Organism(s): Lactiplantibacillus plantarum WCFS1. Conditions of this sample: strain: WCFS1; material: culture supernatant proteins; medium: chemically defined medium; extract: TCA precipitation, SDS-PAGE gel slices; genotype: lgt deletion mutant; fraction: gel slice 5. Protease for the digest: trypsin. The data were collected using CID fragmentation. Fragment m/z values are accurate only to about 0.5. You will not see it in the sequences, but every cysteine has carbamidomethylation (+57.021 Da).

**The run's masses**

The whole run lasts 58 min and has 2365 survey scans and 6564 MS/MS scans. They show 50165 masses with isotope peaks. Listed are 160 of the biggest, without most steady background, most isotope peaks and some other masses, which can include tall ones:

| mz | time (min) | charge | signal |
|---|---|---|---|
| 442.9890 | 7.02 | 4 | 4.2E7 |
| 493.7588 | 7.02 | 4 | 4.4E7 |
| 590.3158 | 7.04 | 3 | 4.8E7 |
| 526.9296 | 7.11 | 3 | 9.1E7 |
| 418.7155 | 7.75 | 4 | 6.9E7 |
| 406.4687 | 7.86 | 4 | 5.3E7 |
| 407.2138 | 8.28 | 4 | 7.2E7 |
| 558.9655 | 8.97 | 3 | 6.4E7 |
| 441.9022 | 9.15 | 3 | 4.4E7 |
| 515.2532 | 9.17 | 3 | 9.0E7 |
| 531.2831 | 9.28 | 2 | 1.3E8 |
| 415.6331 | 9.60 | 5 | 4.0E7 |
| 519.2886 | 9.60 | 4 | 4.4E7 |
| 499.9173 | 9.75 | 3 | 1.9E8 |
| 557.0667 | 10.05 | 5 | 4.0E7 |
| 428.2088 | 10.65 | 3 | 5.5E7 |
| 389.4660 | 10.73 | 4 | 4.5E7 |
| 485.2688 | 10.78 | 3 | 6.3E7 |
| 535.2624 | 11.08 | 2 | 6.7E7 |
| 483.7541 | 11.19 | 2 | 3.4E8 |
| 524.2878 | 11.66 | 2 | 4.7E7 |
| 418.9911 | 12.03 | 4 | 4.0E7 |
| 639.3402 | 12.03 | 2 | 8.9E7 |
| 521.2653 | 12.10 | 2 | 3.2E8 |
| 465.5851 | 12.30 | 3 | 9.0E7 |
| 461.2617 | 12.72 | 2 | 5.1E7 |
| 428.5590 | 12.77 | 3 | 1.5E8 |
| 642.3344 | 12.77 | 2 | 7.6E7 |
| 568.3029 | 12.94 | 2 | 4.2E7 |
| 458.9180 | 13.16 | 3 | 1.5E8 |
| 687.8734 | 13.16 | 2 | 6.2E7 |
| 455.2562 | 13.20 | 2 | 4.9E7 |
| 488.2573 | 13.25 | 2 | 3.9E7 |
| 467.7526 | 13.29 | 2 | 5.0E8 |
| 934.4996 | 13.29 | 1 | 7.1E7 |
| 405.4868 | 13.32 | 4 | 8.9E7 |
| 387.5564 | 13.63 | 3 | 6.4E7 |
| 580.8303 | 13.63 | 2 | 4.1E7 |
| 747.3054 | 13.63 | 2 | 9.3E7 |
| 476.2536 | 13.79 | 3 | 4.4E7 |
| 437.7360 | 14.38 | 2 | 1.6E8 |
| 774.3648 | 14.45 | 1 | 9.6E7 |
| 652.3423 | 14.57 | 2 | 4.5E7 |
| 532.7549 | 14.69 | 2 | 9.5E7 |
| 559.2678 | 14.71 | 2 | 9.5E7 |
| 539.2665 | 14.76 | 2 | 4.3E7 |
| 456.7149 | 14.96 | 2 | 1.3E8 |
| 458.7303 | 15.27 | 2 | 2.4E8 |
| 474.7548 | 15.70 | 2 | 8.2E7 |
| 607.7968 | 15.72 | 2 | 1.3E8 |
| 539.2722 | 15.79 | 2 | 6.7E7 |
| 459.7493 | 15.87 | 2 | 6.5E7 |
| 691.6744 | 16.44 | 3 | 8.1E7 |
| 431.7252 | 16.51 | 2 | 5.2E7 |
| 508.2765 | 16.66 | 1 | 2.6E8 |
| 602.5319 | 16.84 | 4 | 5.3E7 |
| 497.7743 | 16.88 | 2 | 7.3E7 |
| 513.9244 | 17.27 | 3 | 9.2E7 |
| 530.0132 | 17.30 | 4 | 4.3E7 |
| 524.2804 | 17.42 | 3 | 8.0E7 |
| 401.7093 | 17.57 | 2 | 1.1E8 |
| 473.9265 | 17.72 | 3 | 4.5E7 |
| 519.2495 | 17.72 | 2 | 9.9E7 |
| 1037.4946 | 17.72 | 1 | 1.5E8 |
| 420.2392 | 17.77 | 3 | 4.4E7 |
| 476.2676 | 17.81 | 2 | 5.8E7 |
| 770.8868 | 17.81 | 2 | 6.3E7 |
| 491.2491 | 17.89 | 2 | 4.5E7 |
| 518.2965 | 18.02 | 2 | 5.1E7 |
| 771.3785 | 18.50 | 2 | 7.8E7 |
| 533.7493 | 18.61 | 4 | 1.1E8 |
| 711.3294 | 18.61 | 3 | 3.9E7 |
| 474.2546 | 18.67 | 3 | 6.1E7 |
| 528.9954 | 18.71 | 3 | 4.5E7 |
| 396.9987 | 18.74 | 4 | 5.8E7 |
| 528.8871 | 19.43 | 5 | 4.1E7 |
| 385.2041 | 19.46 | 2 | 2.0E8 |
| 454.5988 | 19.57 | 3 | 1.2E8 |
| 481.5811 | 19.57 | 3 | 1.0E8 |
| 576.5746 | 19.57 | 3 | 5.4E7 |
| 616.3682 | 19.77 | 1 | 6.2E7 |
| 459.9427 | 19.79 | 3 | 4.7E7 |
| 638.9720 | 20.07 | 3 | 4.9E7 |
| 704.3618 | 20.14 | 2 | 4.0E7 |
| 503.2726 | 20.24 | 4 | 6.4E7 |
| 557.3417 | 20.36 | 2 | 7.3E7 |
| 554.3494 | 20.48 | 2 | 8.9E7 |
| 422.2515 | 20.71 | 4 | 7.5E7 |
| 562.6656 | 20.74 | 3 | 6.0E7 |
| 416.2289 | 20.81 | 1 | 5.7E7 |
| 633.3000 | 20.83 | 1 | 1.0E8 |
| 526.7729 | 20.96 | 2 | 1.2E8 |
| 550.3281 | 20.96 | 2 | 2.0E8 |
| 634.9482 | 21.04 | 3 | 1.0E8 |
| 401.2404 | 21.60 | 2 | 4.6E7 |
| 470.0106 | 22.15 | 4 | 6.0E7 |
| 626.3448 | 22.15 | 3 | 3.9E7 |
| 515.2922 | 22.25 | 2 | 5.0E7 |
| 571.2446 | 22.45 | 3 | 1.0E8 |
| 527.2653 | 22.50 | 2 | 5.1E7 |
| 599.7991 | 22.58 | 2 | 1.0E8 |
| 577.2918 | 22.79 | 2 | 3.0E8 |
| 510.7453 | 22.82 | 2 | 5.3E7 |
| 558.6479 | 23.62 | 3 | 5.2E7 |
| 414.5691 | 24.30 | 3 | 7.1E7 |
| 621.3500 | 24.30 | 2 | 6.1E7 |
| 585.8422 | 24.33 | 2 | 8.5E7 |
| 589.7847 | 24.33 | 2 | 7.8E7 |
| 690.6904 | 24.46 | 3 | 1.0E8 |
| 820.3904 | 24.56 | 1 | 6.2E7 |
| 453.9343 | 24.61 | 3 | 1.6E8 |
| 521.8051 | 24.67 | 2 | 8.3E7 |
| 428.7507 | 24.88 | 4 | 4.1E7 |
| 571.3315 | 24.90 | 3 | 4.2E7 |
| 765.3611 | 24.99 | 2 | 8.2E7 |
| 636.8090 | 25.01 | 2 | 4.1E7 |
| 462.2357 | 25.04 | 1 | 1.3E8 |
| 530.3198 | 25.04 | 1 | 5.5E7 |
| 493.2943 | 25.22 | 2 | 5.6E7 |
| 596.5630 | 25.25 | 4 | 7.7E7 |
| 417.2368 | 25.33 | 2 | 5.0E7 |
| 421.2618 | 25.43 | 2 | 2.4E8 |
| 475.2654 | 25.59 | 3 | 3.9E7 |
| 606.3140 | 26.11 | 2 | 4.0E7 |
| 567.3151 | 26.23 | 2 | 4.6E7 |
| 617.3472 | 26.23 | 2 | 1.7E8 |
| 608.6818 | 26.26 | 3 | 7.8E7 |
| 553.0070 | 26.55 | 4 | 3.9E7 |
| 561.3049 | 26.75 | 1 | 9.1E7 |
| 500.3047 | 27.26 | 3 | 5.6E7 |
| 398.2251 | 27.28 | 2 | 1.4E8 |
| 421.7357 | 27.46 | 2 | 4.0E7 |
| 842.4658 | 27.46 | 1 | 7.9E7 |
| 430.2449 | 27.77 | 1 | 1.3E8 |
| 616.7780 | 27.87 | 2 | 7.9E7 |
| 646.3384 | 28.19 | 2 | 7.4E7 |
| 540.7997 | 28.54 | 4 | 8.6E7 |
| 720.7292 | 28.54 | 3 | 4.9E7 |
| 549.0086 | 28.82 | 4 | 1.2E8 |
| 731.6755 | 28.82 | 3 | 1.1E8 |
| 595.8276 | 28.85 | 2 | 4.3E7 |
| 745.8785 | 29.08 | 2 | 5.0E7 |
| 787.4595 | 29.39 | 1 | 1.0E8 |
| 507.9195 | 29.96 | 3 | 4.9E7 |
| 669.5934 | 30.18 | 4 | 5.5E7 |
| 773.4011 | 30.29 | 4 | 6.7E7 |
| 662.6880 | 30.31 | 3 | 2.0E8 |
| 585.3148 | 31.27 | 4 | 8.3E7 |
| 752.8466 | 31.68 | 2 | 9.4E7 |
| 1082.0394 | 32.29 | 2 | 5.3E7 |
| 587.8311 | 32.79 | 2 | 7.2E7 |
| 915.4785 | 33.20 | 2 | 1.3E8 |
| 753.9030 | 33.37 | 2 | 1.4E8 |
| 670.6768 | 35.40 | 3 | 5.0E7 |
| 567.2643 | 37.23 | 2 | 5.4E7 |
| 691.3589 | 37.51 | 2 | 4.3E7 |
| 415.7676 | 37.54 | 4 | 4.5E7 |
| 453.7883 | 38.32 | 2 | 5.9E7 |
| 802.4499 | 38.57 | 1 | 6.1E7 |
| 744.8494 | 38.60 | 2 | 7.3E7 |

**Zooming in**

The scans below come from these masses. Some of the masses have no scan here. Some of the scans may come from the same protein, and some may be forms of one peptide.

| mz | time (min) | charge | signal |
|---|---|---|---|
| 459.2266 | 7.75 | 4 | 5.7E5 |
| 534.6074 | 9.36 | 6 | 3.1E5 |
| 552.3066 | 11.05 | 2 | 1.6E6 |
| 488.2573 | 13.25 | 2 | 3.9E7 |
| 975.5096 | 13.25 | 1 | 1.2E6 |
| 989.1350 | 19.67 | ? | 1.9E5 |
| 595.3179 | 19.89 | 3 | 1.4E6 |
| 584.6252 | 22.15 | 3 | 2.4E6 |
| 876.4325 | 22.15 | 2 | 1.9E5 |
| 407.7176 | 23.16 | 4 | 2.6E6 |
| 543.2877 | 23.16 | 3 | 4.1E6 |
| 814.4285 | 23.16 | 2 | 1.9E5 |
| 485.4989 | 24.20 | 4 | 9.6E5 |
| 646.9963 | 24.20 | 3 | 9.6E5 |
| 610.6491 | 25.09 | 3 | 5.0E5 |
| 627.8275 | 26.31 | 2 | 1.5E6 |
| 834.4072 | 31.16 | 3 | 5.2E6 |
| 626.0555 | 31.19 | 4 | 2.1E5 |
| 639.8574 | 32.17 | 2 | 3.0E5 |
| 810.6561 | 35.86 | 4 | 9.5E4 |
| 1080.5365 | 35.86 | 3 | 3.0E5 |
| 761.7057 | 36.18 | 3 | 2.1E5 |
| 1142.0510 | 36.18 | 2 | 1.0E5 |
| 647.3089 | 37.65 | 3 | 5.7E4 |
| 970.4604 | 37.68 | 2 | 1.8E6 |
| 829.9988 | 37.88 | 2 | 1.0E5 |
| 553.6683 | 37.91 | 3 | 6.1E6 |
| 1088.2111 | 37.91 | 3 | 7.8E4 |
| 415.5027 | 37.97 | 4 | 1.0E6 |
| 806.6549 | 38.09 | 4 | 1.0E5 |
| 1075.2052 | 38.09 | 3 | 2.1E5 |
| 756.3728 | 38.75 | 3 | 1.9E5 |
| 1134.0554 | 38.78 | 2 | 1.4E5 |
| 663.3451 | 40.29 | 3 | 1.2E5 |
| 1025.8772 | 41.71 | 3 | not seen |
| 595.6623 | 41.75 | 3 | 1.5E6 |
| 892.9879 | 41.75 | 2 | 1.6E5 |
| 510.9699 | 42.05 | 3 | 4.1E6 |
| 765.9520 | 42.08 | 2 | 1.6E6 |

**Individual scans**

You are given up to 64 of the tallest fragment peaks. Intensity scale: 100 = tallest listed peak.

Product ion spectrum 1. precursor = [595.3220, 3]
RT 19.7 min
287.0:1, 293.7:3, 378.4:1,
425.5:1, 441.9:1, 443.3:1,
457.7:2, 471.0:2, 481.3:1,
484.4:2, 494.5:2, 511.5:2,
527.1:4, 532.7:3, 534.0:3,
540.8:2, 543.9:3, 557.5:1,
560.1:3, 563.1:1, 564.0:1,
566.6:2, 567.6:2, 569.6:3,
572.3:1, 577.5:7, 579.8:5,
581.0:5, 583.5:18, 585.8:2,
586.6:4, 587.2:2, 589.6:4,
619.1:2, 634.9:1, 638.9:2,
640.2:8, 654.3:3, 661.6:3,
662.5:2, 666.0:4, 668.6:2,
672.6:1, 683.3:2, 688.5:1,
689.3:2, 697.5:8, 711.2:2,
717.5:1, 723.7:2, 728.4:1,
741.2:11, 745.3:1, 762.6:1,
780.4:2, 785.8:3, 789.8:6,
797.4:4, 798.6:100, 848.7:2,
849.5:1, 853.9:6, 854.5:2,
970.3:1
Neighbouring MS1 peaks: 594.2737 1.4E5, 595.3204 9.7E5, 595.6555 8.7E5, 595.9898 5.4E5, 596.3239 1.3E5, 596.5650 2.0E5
Candidates, best first:
1) STDSDLVVVNKWHKR (0.99)
Fragment ions: [(798.6, "y13++"), (583.5, "y9++"), (741.2, "y12++"), (697.5, "y11++"), (640.2, "y10++"), (579.8, "b11++"), (534.0, "y8++"), (484.4, "y7++")]

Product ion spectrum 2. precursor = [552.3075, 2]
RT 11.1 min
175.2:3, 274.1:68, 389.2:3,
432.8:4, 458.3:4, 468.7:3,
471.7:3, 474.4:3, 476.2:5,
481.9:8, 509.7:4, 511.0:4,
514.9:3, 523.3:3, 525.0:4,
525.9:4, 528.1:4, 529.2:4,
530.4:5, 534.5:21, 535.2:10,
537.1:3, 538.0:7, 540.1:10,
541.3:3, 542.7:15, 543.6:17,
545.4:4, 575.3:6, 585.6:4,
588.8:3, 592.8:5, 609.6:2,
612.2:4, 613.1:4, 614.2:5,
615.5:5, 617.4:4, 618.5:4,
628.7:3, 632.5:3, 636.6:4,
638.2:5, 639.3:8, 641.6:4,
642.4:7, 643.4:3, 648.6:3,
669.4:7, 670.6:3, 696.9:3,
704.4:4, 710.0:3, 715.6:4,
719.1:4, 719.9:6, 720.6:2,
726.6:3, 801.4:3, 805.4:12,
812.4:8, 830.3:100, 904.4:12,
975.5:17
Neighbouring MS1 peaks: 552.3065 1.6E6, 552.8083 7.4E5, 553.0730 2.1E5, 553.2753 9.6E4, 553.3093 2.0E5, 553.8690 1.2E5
Candidates, best first:
1) KAVTEVSDVR (0.99)
Fragment ions: [(830.3, "b8"), (274.1, "y2"), (543.6, "prec-H2O++"), (975.5, "y9"), (904.4, "y8"), (805.4, "y7"), (812.4, "b8-H2O"), (575.3, "y5"), (476.2, "y4"), (704.4, "y6"), (529.2, "b5"), (175.2, "y1"), (389.2, "y3")]

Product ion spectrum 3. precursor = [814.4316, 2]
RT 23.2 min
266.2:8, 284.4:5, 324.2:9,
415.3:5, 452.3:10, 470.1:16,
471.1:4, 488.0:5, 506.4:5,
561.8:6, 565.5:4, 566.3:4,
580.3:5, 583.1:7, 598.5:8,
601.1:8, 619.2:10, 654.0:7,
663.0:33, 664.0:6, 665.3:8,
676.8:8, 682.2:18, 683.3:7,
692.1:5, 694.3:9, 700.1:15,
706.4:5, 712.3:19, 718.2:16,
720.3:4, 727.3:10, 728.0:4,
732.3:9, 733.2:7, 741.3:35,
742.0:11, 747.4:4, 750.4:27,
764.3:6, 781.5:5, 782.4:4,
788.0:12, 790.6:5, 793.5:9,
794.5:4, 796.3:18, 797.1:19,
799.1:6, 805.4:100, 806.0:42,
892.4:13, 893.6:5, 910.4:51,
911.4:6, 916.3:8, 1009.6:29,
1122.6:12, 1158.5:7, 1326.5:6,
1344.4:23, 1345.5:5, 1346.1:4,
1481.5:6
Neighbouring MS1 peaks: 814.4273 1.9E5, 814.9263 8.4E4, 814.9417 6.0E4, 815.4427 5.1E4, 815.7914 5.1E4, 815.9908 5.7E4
Compared with scan 1, the neutral mass is about 156.10 Da lighter. Moved by the same mass, divided by the ion's charge: scan 1's y10++ to 561.8 (y9++ here), y12++ to 663.0 (y11++ here), y13++ to 720.3 (y12++ here).
Candidates, best first:
1) STDSDLVVVNKWHK (0.99)
Fragment ions: [(805.4, "prec-H2O++"), (910.4, "y7"), (741.3, "b13++"), (663.0, "y11++"), (1009.6, "y8"), (712.3, "y5"), (470.1, "y3"), (718.2, "b7"), (700.1, "b7-H2O"), (1122.6, "y9"), (619.2, "b6"), (694.3, "y5-H2O"), (916.3, "b9"), (266.2, "y2-H2O"), (601.1, "b6-H2O"), (1158.5, "b11"), (561.8, "y9++"), (911.4, "y7 iso1"), (1481.5, "b13"), (488.0, "b5-H2O"), (580.3, "y4-H2O"), (720.3, "y12++"), (471.1, "y3 iso1")]

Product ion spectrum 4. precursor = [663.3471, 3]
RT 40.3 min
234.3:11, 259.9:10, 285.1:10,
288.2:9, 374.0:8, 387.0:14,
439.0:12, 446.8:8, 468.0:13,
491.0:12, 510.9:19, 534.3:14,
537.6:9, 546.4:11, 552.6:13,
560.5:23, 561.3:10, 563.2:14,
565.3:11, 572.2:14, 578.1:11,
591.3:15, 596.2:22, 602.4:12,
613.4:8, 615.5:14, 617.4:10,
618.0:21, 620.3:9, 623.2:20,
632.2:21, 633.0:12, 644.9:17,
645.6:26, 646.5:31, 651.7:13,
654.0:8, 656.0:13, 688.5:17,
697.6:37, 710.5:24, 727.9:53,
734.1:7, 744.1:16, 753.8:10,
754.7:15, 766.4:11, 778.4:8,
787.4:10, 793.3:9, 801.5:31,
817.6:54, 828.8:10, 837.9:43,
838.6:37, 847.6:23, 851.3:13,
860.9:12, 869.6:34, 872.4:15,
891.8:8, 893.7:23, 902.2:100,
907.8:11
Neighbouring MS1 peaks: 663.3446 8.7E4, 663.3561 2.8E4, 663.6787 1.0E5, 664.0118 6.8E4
Candidates, best first:
1) GQQWLINHAADYGFVLR (0.99)
Fragment ions: [(902.2, "y15++"), (727.9, "b13++"), (837.9, "y14++"), (869.6, "y7"), (801.5, "b14++"), (560.5, "b10++"), (618.0, "b11++"), (632.2, "y11++"), (688.5, "y12++"), (754.7, "y6"), (534.3, "y4"), (907.8, "b16++"), (288.2, "y2"), (613.4, "b5")]

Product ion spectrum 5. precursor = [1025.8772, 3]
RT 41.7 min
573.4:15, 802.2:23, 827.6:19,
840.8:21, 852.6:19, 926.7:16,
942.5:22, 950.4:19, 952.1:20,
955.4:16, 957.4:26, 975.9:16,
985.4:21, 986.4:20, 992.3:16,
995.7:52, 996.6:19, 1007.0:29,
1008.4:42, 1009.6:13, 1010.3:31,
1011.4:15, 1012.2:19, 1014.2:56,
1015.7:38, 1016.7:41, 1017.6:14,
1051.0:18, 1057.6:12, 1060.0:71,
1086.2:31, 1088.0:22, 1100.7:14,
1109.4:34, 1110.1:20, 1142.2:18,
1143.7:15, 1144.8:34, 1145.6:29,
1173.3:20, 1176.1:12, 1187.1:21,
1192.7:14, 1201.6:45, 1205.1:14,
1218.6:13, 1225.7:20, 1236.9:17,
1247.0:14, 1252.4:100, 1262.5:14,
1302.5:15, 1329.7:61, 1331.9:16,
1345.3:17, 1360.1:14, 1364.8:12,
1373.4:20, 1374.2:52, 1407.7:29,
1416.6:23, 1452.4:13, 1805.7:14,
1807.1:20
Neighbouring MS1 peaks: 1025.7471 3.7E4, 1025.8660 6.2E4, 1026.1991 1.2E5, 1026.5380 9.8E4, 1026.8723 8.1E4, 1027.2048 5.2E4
Candidates, best first:
1) GSNAGWTLAVAGSSLTGTDGSVMKGATLQLPK (0.99)
Fragment ions: [(1252.4, "y26++"), (1060.0, "y22++"), (1329.7, "y13"), (1374.2, "y28++"), (995.7, "b22++ or y20++"), (1201.6, "y25++"), (1015.7, "y21-H2O++"), (1144.8, "y24++ or b25-H2O++"), (1109.4, "y23++"), (1010.3, "b11-H2O"), (1407.7, "b30-H2O++"), (1007.0, "y31+++"), (957.4, "b10"), (1416.6, "b30++"), (802.2, "y16++"), (852.6, "y17++"), (827.6, "y8"), (1345.3, "y27++"), (955.4, "y9"), (1011.4, "b11-H2O iso1"), (1100.7, "y23-H2O++"), (1360.1, "b29++"), (1192.7, "y25-H2O++"), (1364.8, "y28-H2O++")]

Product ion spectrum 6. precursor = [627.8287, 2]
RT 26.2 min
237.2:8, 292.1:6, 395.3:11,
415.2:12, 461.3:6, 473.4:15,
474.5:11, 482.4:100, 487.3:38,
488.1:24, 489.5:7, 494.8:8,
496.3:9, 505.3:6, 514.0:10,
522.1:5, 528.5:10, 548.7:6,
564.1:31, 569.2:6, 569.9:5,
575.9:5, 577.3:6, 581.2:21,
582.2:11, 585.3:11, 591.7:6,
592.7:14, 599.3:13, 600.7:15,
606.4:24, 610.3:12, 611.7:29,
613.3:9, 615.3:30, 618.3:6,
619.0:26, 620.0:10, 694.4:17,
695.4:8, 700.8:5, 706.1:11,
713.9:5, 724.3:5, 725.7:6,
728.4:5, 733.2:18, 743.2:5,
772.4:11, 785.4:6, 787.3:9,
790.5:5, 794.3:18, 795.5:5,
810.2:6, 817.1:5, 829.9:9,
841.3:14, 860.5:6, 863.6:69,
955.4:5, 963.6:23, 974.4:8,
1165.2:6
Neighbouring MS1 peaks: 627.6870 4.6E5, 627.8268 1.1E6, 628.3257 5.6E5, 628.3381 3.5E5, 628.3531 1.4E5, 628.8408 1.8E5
Candidates, best first:
1) AGYPATIVSGYR (0.99)
Fragment ions: [(482.4, "y4"), (564.1, "y10++"), (619.0, "prec-H2O++"), (963.6, "y9"), (581.2, "y5"), (694.4, "y6"), (592.7, "y11++"), (395.3, "y3"), (695.4, "y6 iso1"), (860.5, "b9"), (292.1, "b3"), (795.5, "y7")]

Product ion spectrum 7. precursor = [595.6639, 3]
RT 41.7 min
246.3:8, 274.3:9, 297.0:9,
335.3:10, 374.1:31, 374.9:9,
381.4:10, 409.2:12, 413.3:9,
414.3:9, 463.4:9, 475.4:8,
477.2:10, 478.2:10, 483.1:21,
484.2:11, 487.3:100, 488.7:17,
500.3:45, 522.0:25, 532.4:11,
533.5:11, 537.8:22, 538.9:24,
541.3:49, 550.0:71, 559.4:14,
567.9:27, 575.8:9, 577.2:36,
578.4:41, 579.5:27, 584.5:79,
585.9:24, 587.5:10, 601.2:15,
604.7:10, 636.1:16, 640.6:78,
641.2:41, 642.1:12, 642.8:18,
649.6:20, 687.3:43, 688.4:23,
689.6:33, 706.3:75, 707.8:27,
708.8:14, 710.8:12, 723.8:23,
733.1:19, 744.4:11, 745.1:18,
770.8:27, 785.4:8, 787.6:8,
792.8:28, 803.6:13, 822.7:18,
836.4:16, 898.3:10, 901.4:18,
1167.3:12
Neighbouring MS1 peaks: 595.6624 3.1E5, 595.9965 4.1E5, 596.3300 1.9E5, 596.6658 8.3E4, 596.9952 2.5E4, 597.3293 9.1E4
Candidates, best first:
1) HNLTLEQYVSLLQAR (0.99)
Fragment ions: [(487.3, "y4"), (584.5, "b10-H2O++"), (706.3, "b12++"), (550.0, "b9++"), (500.3, "b8++"), (687.3, "y6"), (374.1, "y3"), (770.8, "b13++"), (688.4, "y6 iso1"), (836.4, "b7"), (710.8, "y12++"), (374.9, "y3 iso1"), (246.3, "y2"), (475.4, "y8++")]

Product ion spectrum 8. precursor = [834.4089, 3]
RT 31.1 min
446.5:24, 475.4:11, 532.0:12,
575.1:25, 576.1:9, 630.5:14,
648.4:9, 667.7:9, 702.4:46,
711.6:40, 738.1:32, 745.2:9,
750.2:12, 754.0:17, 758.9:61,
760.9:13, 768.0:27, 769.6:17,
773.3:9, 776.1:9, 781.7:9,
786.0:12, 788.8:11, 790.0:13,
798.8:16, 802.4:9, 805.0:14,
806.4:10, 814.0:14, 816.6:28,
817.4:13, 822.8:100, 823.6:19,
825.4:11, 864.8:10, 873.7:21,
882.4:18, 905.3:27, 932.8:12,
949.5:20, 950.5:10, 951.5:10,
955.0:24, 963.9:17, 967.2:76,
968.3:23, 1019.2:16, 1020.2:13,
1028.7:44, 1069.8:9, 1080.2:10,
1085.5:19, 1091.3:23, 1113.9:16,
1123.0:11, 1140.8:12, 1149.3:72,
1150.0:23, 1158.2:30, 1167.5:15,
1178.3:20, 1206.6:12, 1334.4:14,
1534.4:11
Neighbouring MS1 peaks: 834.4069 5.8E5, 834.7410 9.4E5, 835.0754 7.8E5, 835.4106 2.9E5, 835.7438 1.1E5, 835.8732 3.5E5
Candidates, best first:
1) SVAYQKEVWDQSIQTYENQGK (0.99)
Fragment ions: [(822.8, "b14-H2O++"), (967.2, "y8"), (1149.3, "b19++"), (758.9, "b13-H2O++"), (702.4, "b12-H2O++"), (1028.7, "b17++"), (711.6, "b12++"), (738.1, "y6"), (1158.2, "y19++"), (768.0, "b13++"), (905.3, "b8"), (575.1, "y5"), (955.0, "b16-H2O++"), (1091.3, "b9"), (968.3, "y8 iso1"), (1085.5, "b18++"), (882.4, "b15++"), (963.9, "b16++"), (798.8, "y13++"), (1167.5, "y10"), (1080.2, "y9"), (576.1, "y5 iso1"), (648.4, "y11++"), (667.7, "b11++")]

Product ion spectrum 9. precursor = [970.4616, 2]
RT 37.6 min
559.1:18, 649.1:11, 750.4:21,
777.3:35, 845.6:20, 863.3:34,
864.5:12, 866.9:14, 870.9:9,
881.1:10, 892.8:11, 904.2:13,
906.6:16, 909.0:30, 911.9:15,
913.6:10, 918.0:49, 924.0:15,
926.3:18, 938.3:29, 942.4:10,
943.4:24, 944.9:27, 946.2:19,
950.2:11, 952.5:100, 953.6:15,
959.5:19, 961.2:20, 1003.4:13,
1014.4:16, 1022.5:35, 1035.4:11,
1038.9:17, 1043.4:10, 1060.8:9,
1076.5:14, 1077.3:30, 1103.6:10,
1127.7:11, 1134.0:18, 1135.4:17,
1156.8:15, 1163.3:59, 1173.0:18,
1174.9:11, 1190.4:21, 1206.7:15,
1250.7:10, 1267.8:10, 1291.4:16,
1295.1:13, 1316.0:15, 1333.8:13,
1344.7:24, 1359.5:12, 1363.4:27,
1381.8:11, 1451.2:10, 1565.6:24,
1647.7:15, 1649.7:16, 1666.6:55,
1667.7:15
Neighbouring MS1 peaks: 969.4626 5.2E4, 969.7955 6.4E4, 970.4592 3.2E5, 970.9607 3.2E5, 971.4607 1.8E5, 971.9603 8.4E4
Candidates, best first:
1) AQGYQTTLNWSLSDTPAS (0.90)
Fragment ions: [(1163.3, "b10"), (1666.6, "b15"), (777.3, "y8"), (863.3, "b8"), (1077.3, "y10"), (1363.4, "b12"), (1565.6, "b14"), (1190.4, "y11"), (750.4, "b7"), (961.2, "prec-H2O++"), (959.5, "b9-H2O"), (559.1, "y6-H2O"), (1291.4, "y12"), (1667.7, "b15 iso1"), (864.5, "b8 iso1"), (649.1, "b6")]

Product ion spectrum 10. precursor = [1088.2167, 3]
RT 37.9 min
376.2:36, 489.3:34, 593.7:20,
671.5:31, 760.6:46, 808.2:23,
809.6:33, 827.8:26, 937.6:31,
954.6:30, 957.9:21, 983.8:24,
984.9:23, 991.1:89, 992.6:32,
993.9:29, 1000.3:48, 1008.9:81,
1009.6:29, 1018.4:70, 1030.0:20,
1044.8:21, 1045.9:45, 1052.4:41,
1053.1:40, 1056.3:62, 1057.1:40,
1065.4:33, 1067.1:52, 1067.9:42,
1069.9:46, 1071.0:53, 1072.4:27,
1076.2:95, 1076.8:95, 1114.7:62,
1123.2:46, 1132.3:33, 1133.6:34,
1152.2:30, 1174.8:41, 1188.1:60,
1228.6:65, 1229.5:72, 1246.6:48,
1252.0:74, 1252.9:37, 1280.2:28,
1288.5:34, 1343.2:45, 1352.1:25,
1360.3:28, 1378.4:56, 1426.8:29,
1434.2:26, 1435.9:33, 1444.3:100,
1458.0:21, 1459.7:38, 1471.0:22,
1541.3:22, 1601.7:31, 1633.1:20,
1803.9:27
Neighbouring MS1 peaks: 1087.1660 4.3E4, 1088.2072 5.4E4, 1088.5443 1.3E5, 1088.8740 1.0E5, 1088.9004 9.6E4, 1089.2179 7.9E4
Candidates, best first:
1) GTVTNSGATNN(+0.98)GVQSTEALNVLDGNSATVLSAAK (0.65)
2) GTVTNSGATN(+0.98)NGVQSTEALNVLDGNSATVLSAAK (0.10)
The site of the modification is ambiguous.
Fragment ions (top candidate): [(1444.3, "b30++"), (1008.9, "b21++"), (1252.0, "b26++"), (1018.4, "y11 or b11"), (1246.6, "y13"), (1123.2, "y23++ or b23++"), (760.6, "y8"), (1459.7, "y15"), (376.2, "y4"), (1288.5, "y26++"), (1133.6, "y12"), (489.3, "y5"), (1065.4, "b22++"), (937.6, "y19++"), (1803.9, "b19"), (1352.1, "y28++"), (1044.8, "y21++")]

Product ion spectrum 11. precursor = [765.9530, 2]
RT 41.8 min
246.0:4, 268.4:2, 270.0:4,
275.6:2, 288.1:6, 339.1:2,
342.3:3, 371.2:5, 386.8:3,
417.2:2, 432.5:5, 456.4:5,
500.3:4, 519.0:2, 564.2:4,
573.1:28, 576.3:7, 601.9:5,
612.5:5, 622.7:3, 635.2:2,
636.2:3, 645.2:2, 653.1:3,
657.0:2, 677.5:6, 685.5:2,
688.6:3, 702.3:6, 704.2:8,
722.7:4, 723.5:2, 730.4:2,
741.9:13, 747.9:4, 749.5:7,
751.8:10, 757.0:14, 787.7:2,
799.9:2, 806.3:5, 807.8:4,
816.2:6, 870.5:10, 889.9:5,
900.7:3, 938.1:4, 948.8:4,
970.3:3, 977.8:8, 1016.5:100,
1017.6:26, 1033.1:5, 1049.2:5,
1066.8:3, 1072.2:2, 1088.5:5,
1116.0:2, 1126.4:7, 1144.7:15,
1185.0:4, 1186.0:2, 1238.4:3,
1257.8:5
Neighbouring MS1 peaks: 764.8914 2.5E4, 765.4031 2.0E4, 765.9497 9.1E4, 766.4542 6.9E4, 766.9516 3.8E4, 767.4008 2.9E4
Candidates, best first:
1) SSIVKPLEAFLAGAK (0.99)
Fragment ions: [(1016.5, "y10"), (573.1, "y11++"), (1017.6, "y10 iso1"), (1144.7, "y11"), (757.0, "prec-H2O++"), (677.5, "y7"), (288.1, "b3"), (806.3, "y8"), (612.5, "b6"), (270.0, "b3-H2O")]

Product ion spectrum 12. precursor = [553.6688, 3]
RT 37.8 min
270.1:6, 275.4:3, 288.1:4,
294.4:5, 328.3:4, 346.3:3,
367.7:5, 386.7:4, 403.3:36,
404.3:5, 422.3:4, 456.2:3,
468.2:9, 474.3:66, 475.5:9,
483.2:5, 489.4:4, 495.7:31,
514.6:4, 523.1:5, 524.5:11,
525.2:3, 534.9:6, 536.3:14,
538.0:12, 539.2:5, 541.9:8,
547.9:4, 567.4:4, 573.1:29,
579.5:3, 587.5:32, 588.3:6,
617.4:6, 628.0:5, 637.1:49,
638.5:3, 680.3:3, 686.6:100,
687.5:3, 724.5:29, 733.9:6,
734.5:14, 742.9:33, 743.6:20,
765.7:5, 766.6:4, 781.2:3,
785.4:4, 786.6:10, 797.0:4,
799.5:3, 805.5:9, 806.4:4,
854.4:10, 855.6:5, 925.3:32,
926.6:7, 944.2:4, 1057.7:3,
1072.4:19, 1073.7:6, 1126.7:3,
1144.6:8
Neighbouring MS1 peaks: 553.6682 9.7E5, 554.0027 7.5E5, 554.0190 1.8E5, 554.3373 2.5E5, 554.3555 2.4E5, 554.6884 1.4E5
Against scan 11, the neutral mass is about 128.09 Da heavier. Recurring here: scan 11's b3. Moved by the same mass, divided by the ion's charge: scan 11's y7 to 805.5 (y8 here), y10 to 1144.6 (y11 here), y11++ to 637.1 (y12++ here).
Candidates, best first:
1) SSIVKPLEAFLAGAKK (0.99)
Fragment ions: [(686.6, "y13++"), (474.3, "y5"), (637.1, "y12++"), (403.3, "y4 or y8++"), (742.9, "y14++"), (925.3, "b9"), (587.5, "y6"), (495.7, "y14+++"), (573.1, "y11++"), (1072.4, "b10"), (734.5, "y7"), (524.5, "y10++"), (854.4, "b8"), (786.6, "y15++"), (468.2, "y9++"), (805.5, "y8"), (1144.6, "y11"), (270.1, "b3-H2O"), (588.3, "y6 iso1"), (806.4, "y8 iso1"), (288.1, "b3"), (456.2, "y5-H2O"), (275.4, "y2"), (346.3, "y3")]

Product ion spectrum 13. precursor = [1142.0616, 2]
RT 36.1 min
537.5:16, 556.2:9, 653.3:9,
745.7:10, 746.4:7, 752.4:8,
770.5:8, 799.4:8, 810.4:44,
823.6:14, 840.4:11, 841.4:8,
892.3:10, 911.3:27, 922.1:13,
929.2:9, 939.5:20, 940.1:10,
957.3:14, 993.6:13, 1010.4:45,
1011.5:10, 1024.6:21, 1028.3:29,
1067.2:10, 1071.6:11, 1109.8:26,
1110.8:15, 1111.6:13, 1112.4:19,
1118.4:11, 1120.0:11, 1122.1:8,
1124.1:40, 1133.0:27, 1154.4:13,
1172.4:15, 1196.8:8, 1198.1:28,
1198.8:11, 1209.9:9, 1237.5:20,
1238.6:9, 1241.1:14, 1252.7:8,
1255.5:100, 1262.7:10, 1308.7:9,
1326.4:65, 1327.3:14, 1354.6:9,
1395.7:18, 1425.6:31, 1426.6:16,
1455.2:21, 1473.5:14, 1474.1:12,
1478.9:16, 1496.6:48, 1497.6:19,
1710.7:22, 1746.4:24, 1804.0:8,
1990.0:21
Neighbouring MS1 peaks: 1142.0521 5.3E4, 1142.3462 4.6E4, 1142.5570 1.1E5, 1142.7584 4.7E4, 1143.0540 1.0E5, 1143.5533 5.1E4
Candidates, best first:
1) GSNAGWTLAVAGSSLTGTDGSVM(+15.99)K (0.99)
Fragment ions: [(1255.5, "y13"), (1326.4, "y14"), (1496.6, "y16"), (1010.4, "b11-H2O"), (810.4, "y8"), (1425.6, "y15"), (1028.3, "b11"), (911.3, "y9"), (1133.0, "prec-H2O++"), (1710.7, "y18"), (1024.6, "y10"), (1990.0, "b22"), (1237.5, "y13-H2O"), (939.5, "b10-H2O"), (1497.6, "y16 iso1"), (1426.6, "y15 iso1"), (1172.4, "b13"), (1473.5, "b16"), (957.3, "b10"), (1327.3, "y14 iso1"), (1154.4, "b13-H2O"), (840.4, "b9-H2O"), (1354.6, "b15-H2O"), (929.2, "a10"), (556.2, "b6-NH3"), (1238.6, "y13-H2O iso1")]

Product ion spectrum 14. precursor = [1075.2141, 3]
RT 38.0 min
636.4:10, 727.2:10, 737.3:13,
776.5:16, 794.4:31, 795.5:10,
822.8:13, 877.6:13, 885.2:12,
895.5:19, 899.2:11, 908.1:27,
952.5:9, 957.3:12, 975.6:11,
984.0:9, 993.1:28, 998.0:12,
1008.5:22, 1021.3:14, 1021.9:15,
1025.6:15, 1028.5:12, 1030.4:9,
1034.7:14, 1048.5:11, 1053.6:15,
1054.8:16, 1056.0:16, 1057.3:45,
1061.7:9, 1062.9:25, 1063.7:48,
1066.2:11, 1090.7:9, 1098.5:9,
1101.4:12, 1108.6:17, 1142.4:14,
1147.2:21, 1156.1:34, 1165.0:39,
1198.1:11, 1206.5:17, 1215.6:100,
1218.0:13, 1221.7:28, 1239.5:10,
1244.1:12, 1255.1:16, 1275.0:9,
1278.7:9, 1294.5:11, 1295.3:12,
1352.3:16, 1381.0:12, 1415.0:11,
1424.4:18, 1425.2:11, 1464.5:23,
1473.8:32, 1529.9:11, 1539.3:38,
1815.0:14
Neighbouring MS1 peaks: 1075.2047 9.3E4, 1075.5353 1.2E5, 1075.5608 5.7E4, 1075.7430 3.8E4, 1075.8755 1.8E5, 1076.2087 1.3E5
Candidates, best first:
1) AVTEVSDVRGSNAGWTLAVAGSSLTGTDGSVMK (0.99)
Fragment ions: [(1215.6, "b12 or b25++"), (1165.0, "b24++"), (1539.3, "b32++"), (1156.1, "b24-H2O++"), (1473.8, "b31++"), (794.4, "y8"), (993.1, "b20++"), (1221.7, "y13-H2O"), (908.1, "b18++"), (1008.5, "y10"), (895.5, "y9"), (1424.4, "b30++"), (1108.6, "b23++"), (776.5, "y8-H2O"), (1352.3, "b28++"), (1021.9, "b21++"), (1815.0, "b18"), (737.3, "y7"), (1244.1, "b26++"), (957.3, "b9 or b19++"), (1101.4, "b11"), (1381.0, "b29++"), (1529.9, "b15"), (899.2, "b18-H2O++"), (636.4, "y6"), (795.5, "y8 iso1"), (1239.5, "y13"), (984.0, "b20-H2O++")]

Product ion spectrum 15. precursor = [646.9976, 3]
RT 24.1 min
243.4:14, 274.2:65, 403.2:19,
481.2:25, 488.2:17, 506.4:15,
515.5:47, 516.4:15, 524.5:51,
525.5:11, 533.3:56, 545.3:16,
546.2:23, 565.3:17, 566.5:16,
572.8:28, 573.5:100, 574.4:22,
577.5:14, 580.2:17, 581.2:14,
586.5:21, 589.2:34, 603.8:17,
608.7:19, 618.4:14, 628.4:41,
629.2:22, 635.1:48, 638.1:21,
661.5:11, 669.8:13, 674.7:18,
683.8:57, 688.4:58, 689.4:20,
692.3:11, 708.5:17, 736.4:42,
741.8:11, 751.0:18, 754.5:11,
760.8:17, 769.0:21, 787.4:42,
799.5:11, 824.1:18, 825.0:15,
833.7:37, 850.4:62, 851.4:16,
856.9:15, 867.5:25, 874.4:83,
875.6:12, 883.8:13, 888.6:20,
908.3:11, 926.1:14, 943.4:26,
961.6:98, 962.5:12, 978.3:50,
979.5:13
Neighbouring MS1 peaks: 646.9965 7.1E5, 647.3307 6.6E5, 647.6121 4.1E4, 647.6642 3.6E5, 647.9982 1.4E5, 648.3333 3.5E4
Candidates, best first:
1) RAEMTFNKSSVDGIEVR (0.99)
Fragment ions: [(573.5, "y5"), (961.6, "y9"), (874.4, "y8"), (274.2, "y2"), (850.4, "b7"), (688.4, "y6"), (683.8, "b12++"), (533.3, "b9++"), (736.4, "b6"), (787.4, "y7"), (833.7, "b15++"), (589.2, "b5"), (574.4, "y5 iso1"), (769.0, "b14++"), (689.4, "y6 iso1"), (403.2, "y3"), (488.2, "b4"), (851.4, "b7 iso1"), (545.3, "y10++"), (962.5, "y9 iso1"), (875.6, "y8 iso1")]

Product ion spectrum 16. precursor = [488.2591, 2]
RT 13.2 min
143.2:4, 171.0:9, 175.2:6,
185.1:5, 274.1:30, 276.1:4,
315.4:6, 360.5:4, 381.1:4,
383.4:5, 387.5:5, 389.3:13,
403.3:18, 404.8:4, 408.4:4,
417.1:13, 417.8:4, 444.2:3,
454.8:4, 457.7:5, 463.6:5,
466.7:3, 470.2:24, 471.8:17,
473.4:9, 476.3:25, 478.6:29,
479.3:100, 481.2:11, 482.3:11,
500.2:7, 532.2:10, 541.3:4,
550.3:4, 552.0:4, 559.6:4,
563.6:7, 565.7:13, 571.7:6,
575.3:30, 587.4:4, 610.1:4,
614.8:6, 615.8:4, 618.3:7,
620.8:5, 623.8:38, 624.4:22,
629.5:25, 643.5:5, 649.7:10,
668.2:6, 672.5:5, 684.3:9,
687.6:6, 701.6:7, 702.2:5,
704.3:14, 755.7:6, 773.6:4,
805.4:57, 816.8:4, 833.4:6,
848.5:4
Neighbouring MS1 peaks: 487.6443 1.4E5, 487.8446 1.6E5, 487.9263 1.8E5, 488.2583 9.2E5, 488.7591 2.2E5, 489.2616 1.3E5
Compared with scan 2, the neutral mass is about 128.10 Da lighter. Recurring here: scan 2's y1, y2, y3, y4, y5, y6 and y7. Moved by the same mass: scan 2's b8 to 702.2 (b7 here).
Candidates, best first:
1) AVTEVSDVR (0.99)
Fragment ions: [(479.3, "prec-H2O++"), (805.4, "y7"), (575.3, "y5"), (274.1, "y2"), (476.3, "y4"), (403.3, "y7++"), (704.3, "y6"), (389.3, "y3"), (482.3, "b5-H2O"), (684.3, "b7-H2O"), (171.0, "b2"), (500.2, "b5"), (175.2, "y1"), (702.2, "b7"), (143.2, "a2"), (587.4, "b6")]

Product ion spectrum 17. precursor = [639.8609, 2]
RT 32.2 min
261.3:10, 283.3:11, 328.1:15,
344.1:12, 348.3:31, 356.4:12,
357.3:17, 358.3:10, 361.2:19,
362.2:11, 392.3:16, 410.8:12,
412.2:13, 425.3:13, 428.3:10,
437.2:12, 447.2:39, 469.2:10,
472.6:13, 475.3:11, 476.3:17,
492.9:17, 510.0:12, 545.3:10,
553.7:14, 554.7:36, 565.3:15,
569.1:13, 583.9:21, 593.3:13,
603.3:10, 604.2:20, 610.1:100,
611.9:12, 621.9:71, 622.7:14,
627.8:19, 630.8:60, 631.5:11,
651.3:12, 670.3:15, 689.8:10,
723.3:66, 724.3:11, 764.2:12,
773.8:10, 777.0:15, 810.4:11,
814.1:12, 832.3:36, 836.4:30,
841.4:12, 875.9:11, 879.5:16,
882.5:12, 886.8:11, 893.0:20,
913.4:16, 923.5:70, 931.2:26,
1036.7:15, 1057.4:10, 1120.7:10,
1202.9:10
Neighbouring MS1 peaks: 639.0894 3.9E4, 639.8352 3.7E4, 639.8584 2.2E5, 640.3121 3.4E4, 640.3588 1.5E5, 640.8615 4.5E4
Candidates, best first:
1) AGGGLSLIYVSNK (0.99)
Fragment ions: [(610.1, "y5"), (923.5, "y8"), (723.3, "y6"), (630.8, "prec-H2O++"), (447.2, "y4"), (832.3, "b9"), (348.3, "y3"), (836.4, "y7"), (913.4, "b10-H2O"), (328.1, "a5"), (1036.7, "y9"), (651.3, "b8-H2O"), (724.3, "y6 iso1")]

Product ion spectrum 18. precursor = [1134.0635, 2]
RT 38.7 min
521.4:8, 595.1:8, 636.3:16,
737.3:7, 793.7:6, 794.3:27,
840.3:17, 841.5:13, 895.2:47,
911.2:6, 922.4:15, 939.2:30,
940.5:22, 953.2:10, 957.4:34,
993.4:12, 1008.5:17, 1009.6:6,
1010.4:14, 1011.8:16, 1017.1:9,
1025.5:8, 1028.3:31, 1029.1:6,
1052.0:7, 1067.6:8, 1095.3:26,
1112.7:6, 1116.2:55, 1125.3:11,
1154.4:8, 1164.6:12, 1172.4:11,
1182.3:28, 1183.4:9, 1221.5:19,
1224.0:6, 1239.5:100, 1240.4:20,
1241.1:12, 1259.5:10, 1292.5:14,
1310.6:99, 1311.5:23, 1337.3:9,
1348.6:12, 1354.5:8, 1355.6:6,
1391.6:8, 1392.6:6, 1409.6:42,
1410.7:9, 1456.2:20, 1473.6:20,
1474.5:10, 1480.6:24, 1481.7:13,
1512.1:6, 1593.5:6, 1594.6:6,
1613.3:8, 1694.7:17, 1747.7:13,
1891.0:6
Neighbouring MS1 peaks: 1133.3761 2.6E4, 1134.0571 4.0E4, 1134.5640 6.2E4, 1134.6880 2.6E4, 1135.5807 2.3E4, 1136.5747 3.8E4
Compared with scan 13, this peptide measures about 16.00 Da lighter. Shared peaks include scan 13's b10, b11, b13 and b16. Moved by the same mass: scan 13's y8 to 794.3, y9 to 895.2, y10 to 1008.5, y13 to 1239.5, y14 to 1310.6.
Candidates, best first:
1) GSNAGWTLAVAGSSLTGTDGSVMK (0.99)
Fragment ions: [(1239.5, "y13"), (1310.6, "y14"), (895.2, "y9"), (1409.6, "y15"), (957.4, "b10"), (1028.3, "b11"), (794.3, "y8"), (1095.3, "y11"), (1480.6, "y16"), (1311.5, "y14 iso1"), (940.5, "b10-NH3"), (1240.4, "y13 iso1"), (1473.6, "b16"), (1221.5, "y13-H2O"), (1694.7, "y18"), (1008.5, "y10"), (840.3, "b9-H2O"), (636.3, "y6"), (1010.4, "b11-H2O"), (1292.5, "y14-H2O"), (1481.7, "y16 iso1"), (1125.3, "prec-H2O++"), (1172.4, "b13"), (1259.5, "b14"), (1474.5, "b16 iso1"), (1410.7, "y15 iso1"), (1391.6, "y15-H2O"), (1067.6, "b12-H2O"), (521.4, "y5"), (1154.4, "b13-H2O"), (737.3, "y7"), (1009.6, "y10 iso1"), (1029.1, "b11 iso1")]

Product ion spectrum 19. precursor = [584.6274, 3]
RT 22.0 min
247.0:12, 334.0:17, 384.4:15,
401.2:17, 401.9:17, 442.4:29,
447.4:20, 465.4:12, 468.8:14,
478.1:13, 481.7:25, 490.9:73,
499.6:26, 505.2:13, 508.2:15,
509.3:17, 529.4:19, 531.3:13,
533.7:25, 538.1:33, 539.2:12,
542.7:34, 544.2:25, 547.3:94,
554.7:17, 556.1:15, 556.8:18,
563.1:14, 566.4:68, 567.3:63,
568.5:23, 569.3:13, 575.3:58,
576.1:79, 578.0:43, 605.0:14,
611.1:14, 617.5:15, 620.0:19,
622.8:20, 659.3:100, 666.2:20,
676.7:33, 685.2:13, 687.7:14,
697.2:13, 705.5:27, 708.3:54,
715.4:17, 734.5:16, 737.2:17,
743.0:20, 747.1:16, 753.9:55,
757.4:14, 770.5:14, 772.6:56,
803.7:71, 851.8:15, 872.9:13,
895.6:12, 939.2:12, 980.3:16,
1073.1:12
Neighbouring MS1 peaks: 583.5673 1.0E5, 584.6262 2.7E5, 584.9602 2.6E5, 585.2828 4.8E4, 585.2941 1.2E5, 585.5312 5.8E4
Candidates, best first:
1) DHGAGVTVDQIDPSNVK (0.99)
Fragment ions: [(659.3, "y6"), (547.3, "b11++"), (490.9, "b10++"), (803.7, "b16++"), (772.6, "y7"), (753.9, "b15++"), (544.2, "y5"), (447.4, "y4"), (980.3, "b10"), (508.2, "y9++"), (605.0, "b12++"), (697.2, "b14++")]

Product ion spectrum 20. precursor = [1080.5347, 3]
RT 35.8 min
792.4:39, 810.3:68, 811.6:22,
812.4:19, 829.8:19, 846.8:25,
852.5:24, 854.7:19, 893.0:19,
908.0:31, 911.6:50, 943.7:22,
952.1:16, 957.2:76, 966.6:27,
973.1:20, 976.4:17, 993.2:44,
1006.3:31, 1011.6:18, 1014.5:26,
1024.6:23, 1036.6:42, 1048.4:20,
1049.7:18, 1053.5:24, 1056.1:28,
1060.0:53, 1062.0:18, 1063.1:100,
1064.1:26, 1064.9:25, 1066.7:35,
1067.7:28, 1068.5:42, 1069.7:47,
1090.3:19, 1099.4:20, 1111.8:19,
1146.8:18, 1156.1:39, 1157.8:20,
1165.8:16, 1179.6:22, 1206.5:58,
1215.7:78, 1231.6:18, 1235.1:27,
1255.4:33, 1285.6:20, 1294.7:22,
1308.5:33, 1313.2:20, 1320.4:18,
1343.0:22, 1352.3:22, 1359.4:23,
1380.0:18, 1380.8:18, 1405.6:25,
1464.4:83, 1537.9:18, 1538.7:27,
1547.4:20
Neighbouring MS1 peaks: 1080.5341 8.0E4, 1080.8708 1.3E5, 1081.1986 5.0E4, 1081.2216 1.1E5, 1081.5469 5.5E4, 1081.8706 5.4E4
Compared with scan 14, this peptide measures about 15.96 Da heavier. Shared peaks include scan 14's b18++, b20++, b28++ and b29++. Moved by the same mass, divided by the ion's charge: that scan's b32++ to 1547.4, y8 to 810.3, y9 to 911.6, y10 to 1024.6, y13 to 1255.4.
Candidates, best first:
1) AVTEVSDVRGSNAGWTLAVAGSSLTGTDGSVM(+15.99)K (0.90)
Fragment ions: [(1215.7, "b25++ or b12"), (810.3, "y8"), (911.6, "y9"), (993.2, "b20++"), (1255.4, "y13"), (908.0, "b18++"), (1056.1, "b22-H2O++"), (1014.5, "b10"), (1024.6, "y10"), (1294.7, "b27++"), (1352.3, "b28++"), (1547.4, "b32++"), (1380.8, "b29++")]

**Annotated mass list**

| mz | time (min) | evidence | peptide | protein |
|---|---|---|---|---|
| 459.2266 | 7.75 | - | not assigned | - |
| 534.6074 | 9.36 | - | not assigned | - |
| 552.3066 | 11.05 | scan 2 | KAVTEVSDVR | Cell surface protein, CscB family (F9ULM2) |
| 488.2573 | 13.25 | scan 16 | AVTEVSDVR | Cell surface protein, CscB family (F9ULM2) |
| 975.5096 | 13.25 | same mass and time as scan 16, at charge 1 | AVTEVSDVR | Cell surface protein, CscB family (F9ULM2) |
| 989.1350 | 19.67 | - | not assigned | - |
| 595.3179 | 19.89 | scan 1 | STDSDLVVVNKWHKR | dacB |
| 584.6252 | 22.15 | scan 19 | DHGAGVTVDQIDPSNVK | Cell surface protein, CscB family (F9ULM2) |
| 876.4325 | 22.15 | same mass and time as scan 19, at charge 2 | DHGAGVTVDQIDPSNVK | Cell surface protein, CscB family (F9ULM2) |
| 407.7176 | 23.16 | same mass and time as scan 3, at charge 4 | STDSDLVVVNKWHK | dacB |
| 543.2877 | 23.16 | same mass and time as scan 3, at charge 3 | STDSDLVVVNKWHK | dacB |
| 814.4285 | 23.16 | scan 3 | STDSDLVVVNKWHK | dacB |
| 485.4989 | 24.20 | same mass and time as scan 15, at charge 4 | RAEMTFNKSSVDGIEVR | dacB |
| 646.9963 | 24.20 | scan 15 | RAEMTFNKSSVDGIEVR | dacB |
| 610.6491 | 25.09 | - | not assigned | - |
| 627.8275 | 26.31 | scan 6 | AGYPATIVSGYR | dacB |
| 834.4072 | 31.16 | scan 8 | SVAYQKEVWDQSIQTYENQGK | dacB |
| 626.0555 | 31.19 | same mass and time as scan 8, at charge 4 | SVAYQKEVWDQSIQTYENQGK | dacB |
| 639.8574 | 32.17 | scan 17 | AGGGLSLIYVSNK | Cell surface protein, CscB family (F9ULM2) |
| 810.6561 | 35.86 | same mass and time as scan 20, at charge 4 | AVTEVSDVRGSNAGWTLAVAGSSLTGTDGSVM(+15.99)K | Cell surface protein, CscB family (F9ULM2) |
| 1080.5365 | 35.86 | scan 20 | AVTEVSDVRGSNAGWTLAVAGSSLTGTDGSVM(+15.99)K | Cell surface protein, CscB family (F9ULM2) |
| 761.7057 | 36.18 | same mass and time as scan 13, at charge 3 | GSNAGWTLAVAGSSLTGTDGSVM(+15.99)K | Cell surface protein, CscB family (F9ULM2) |
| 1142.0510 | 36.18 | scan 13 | GSNAGWTLAVAGSSLTGTDGSVM(+15.99)K | Cell surface protein, CscB family (F9ULM2) |
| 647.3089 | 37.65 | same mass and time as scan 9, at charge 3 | AQGYQTTLNWSLSDTPAS | Cell surface protein, CscB family (F9ULM2) |
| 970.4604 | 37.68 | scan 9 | AQGYQTTLNWSLSDTPAS | Cell surface protein, CscB family (F9ULM2) |
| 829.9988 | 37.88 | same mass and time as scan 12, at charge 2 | SSIVKPLEAFLAGAKK | dacB |
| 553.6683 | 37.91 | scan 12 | SSIVKPLEAFLAGAKK | dacB |
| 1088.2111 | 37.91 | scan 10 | GTVTNSGATNN(+0.98)GVQSTEALNVLDGNSATVLSAAK (uncertain) | Cell surface protein, CscB family (F9ULM2), if the peptide is right |
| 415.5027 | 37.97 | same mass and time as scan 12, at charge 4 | SSIVKPLEAFLAGAKK | dacB |
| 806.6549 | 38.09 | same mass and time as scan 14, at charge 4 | AVTEVSDVRGSNAGWTLAVAGSSLTGTDGSVMK | Cell surface protein, CscB family (F9ULM2) |
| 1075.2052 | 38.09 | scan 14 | AVTEVSDVRGSNAGWTLAVAGSSLTGTDGSVMK | Cell surface protein, CscB family (F9ULM2) |
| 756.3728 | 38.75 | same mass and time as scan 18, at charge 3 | GSNAGWTLAVAGSSLTGTDGSVMK | Cell surface protein, CscB family (F9ULM2) |
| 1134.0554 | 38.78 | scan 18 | GSNAGWTLAVAGSSLTGTDGSVMK | Cell surface protein, CscB family (F9ULM2) |
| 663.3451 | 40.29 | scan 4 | GQQWLINHAADYGFVLR | dacB |
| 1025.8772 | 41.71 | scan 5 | GSNAGWTLAVAGSSLTGTDGSVMKGATLQLPK | Cell surface protein, CscB family (F9ULM2) |
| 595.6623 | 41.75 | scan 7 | HNLTLEQYVSLLQAR | dacB |
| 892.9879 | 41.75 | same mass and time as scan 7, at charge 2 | HNLTLEQYVSLLQAR | dacB |
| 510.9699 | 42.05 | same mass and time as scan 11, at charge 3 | SSIVKPLEAFLAGAK | dacB |
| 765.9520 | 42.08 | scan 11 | SSIVKPLEAFLAGAK | dacB |

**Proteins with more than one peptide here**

- Scans 1, 3, 4, 6, 7, 8, 11, 12 and 15: 9 peptides of Serine-type D-Ala-D-Ala carboxypeptidase (dacB, F9UMJ2). These scans cover residues 60-139, 190-206 and 238-252 of its 257 residues.
- Scans 2, 5, 9, 13, 14, 16, 17, 18, 19 and 20: 8 peptides of Cell surface protein, CscB family (lp_3679, F9ULM2). These scans cover residues 82-94, 126-167, 202-218 and 228-245 of its 245 residues. Scan 10 may belong here too.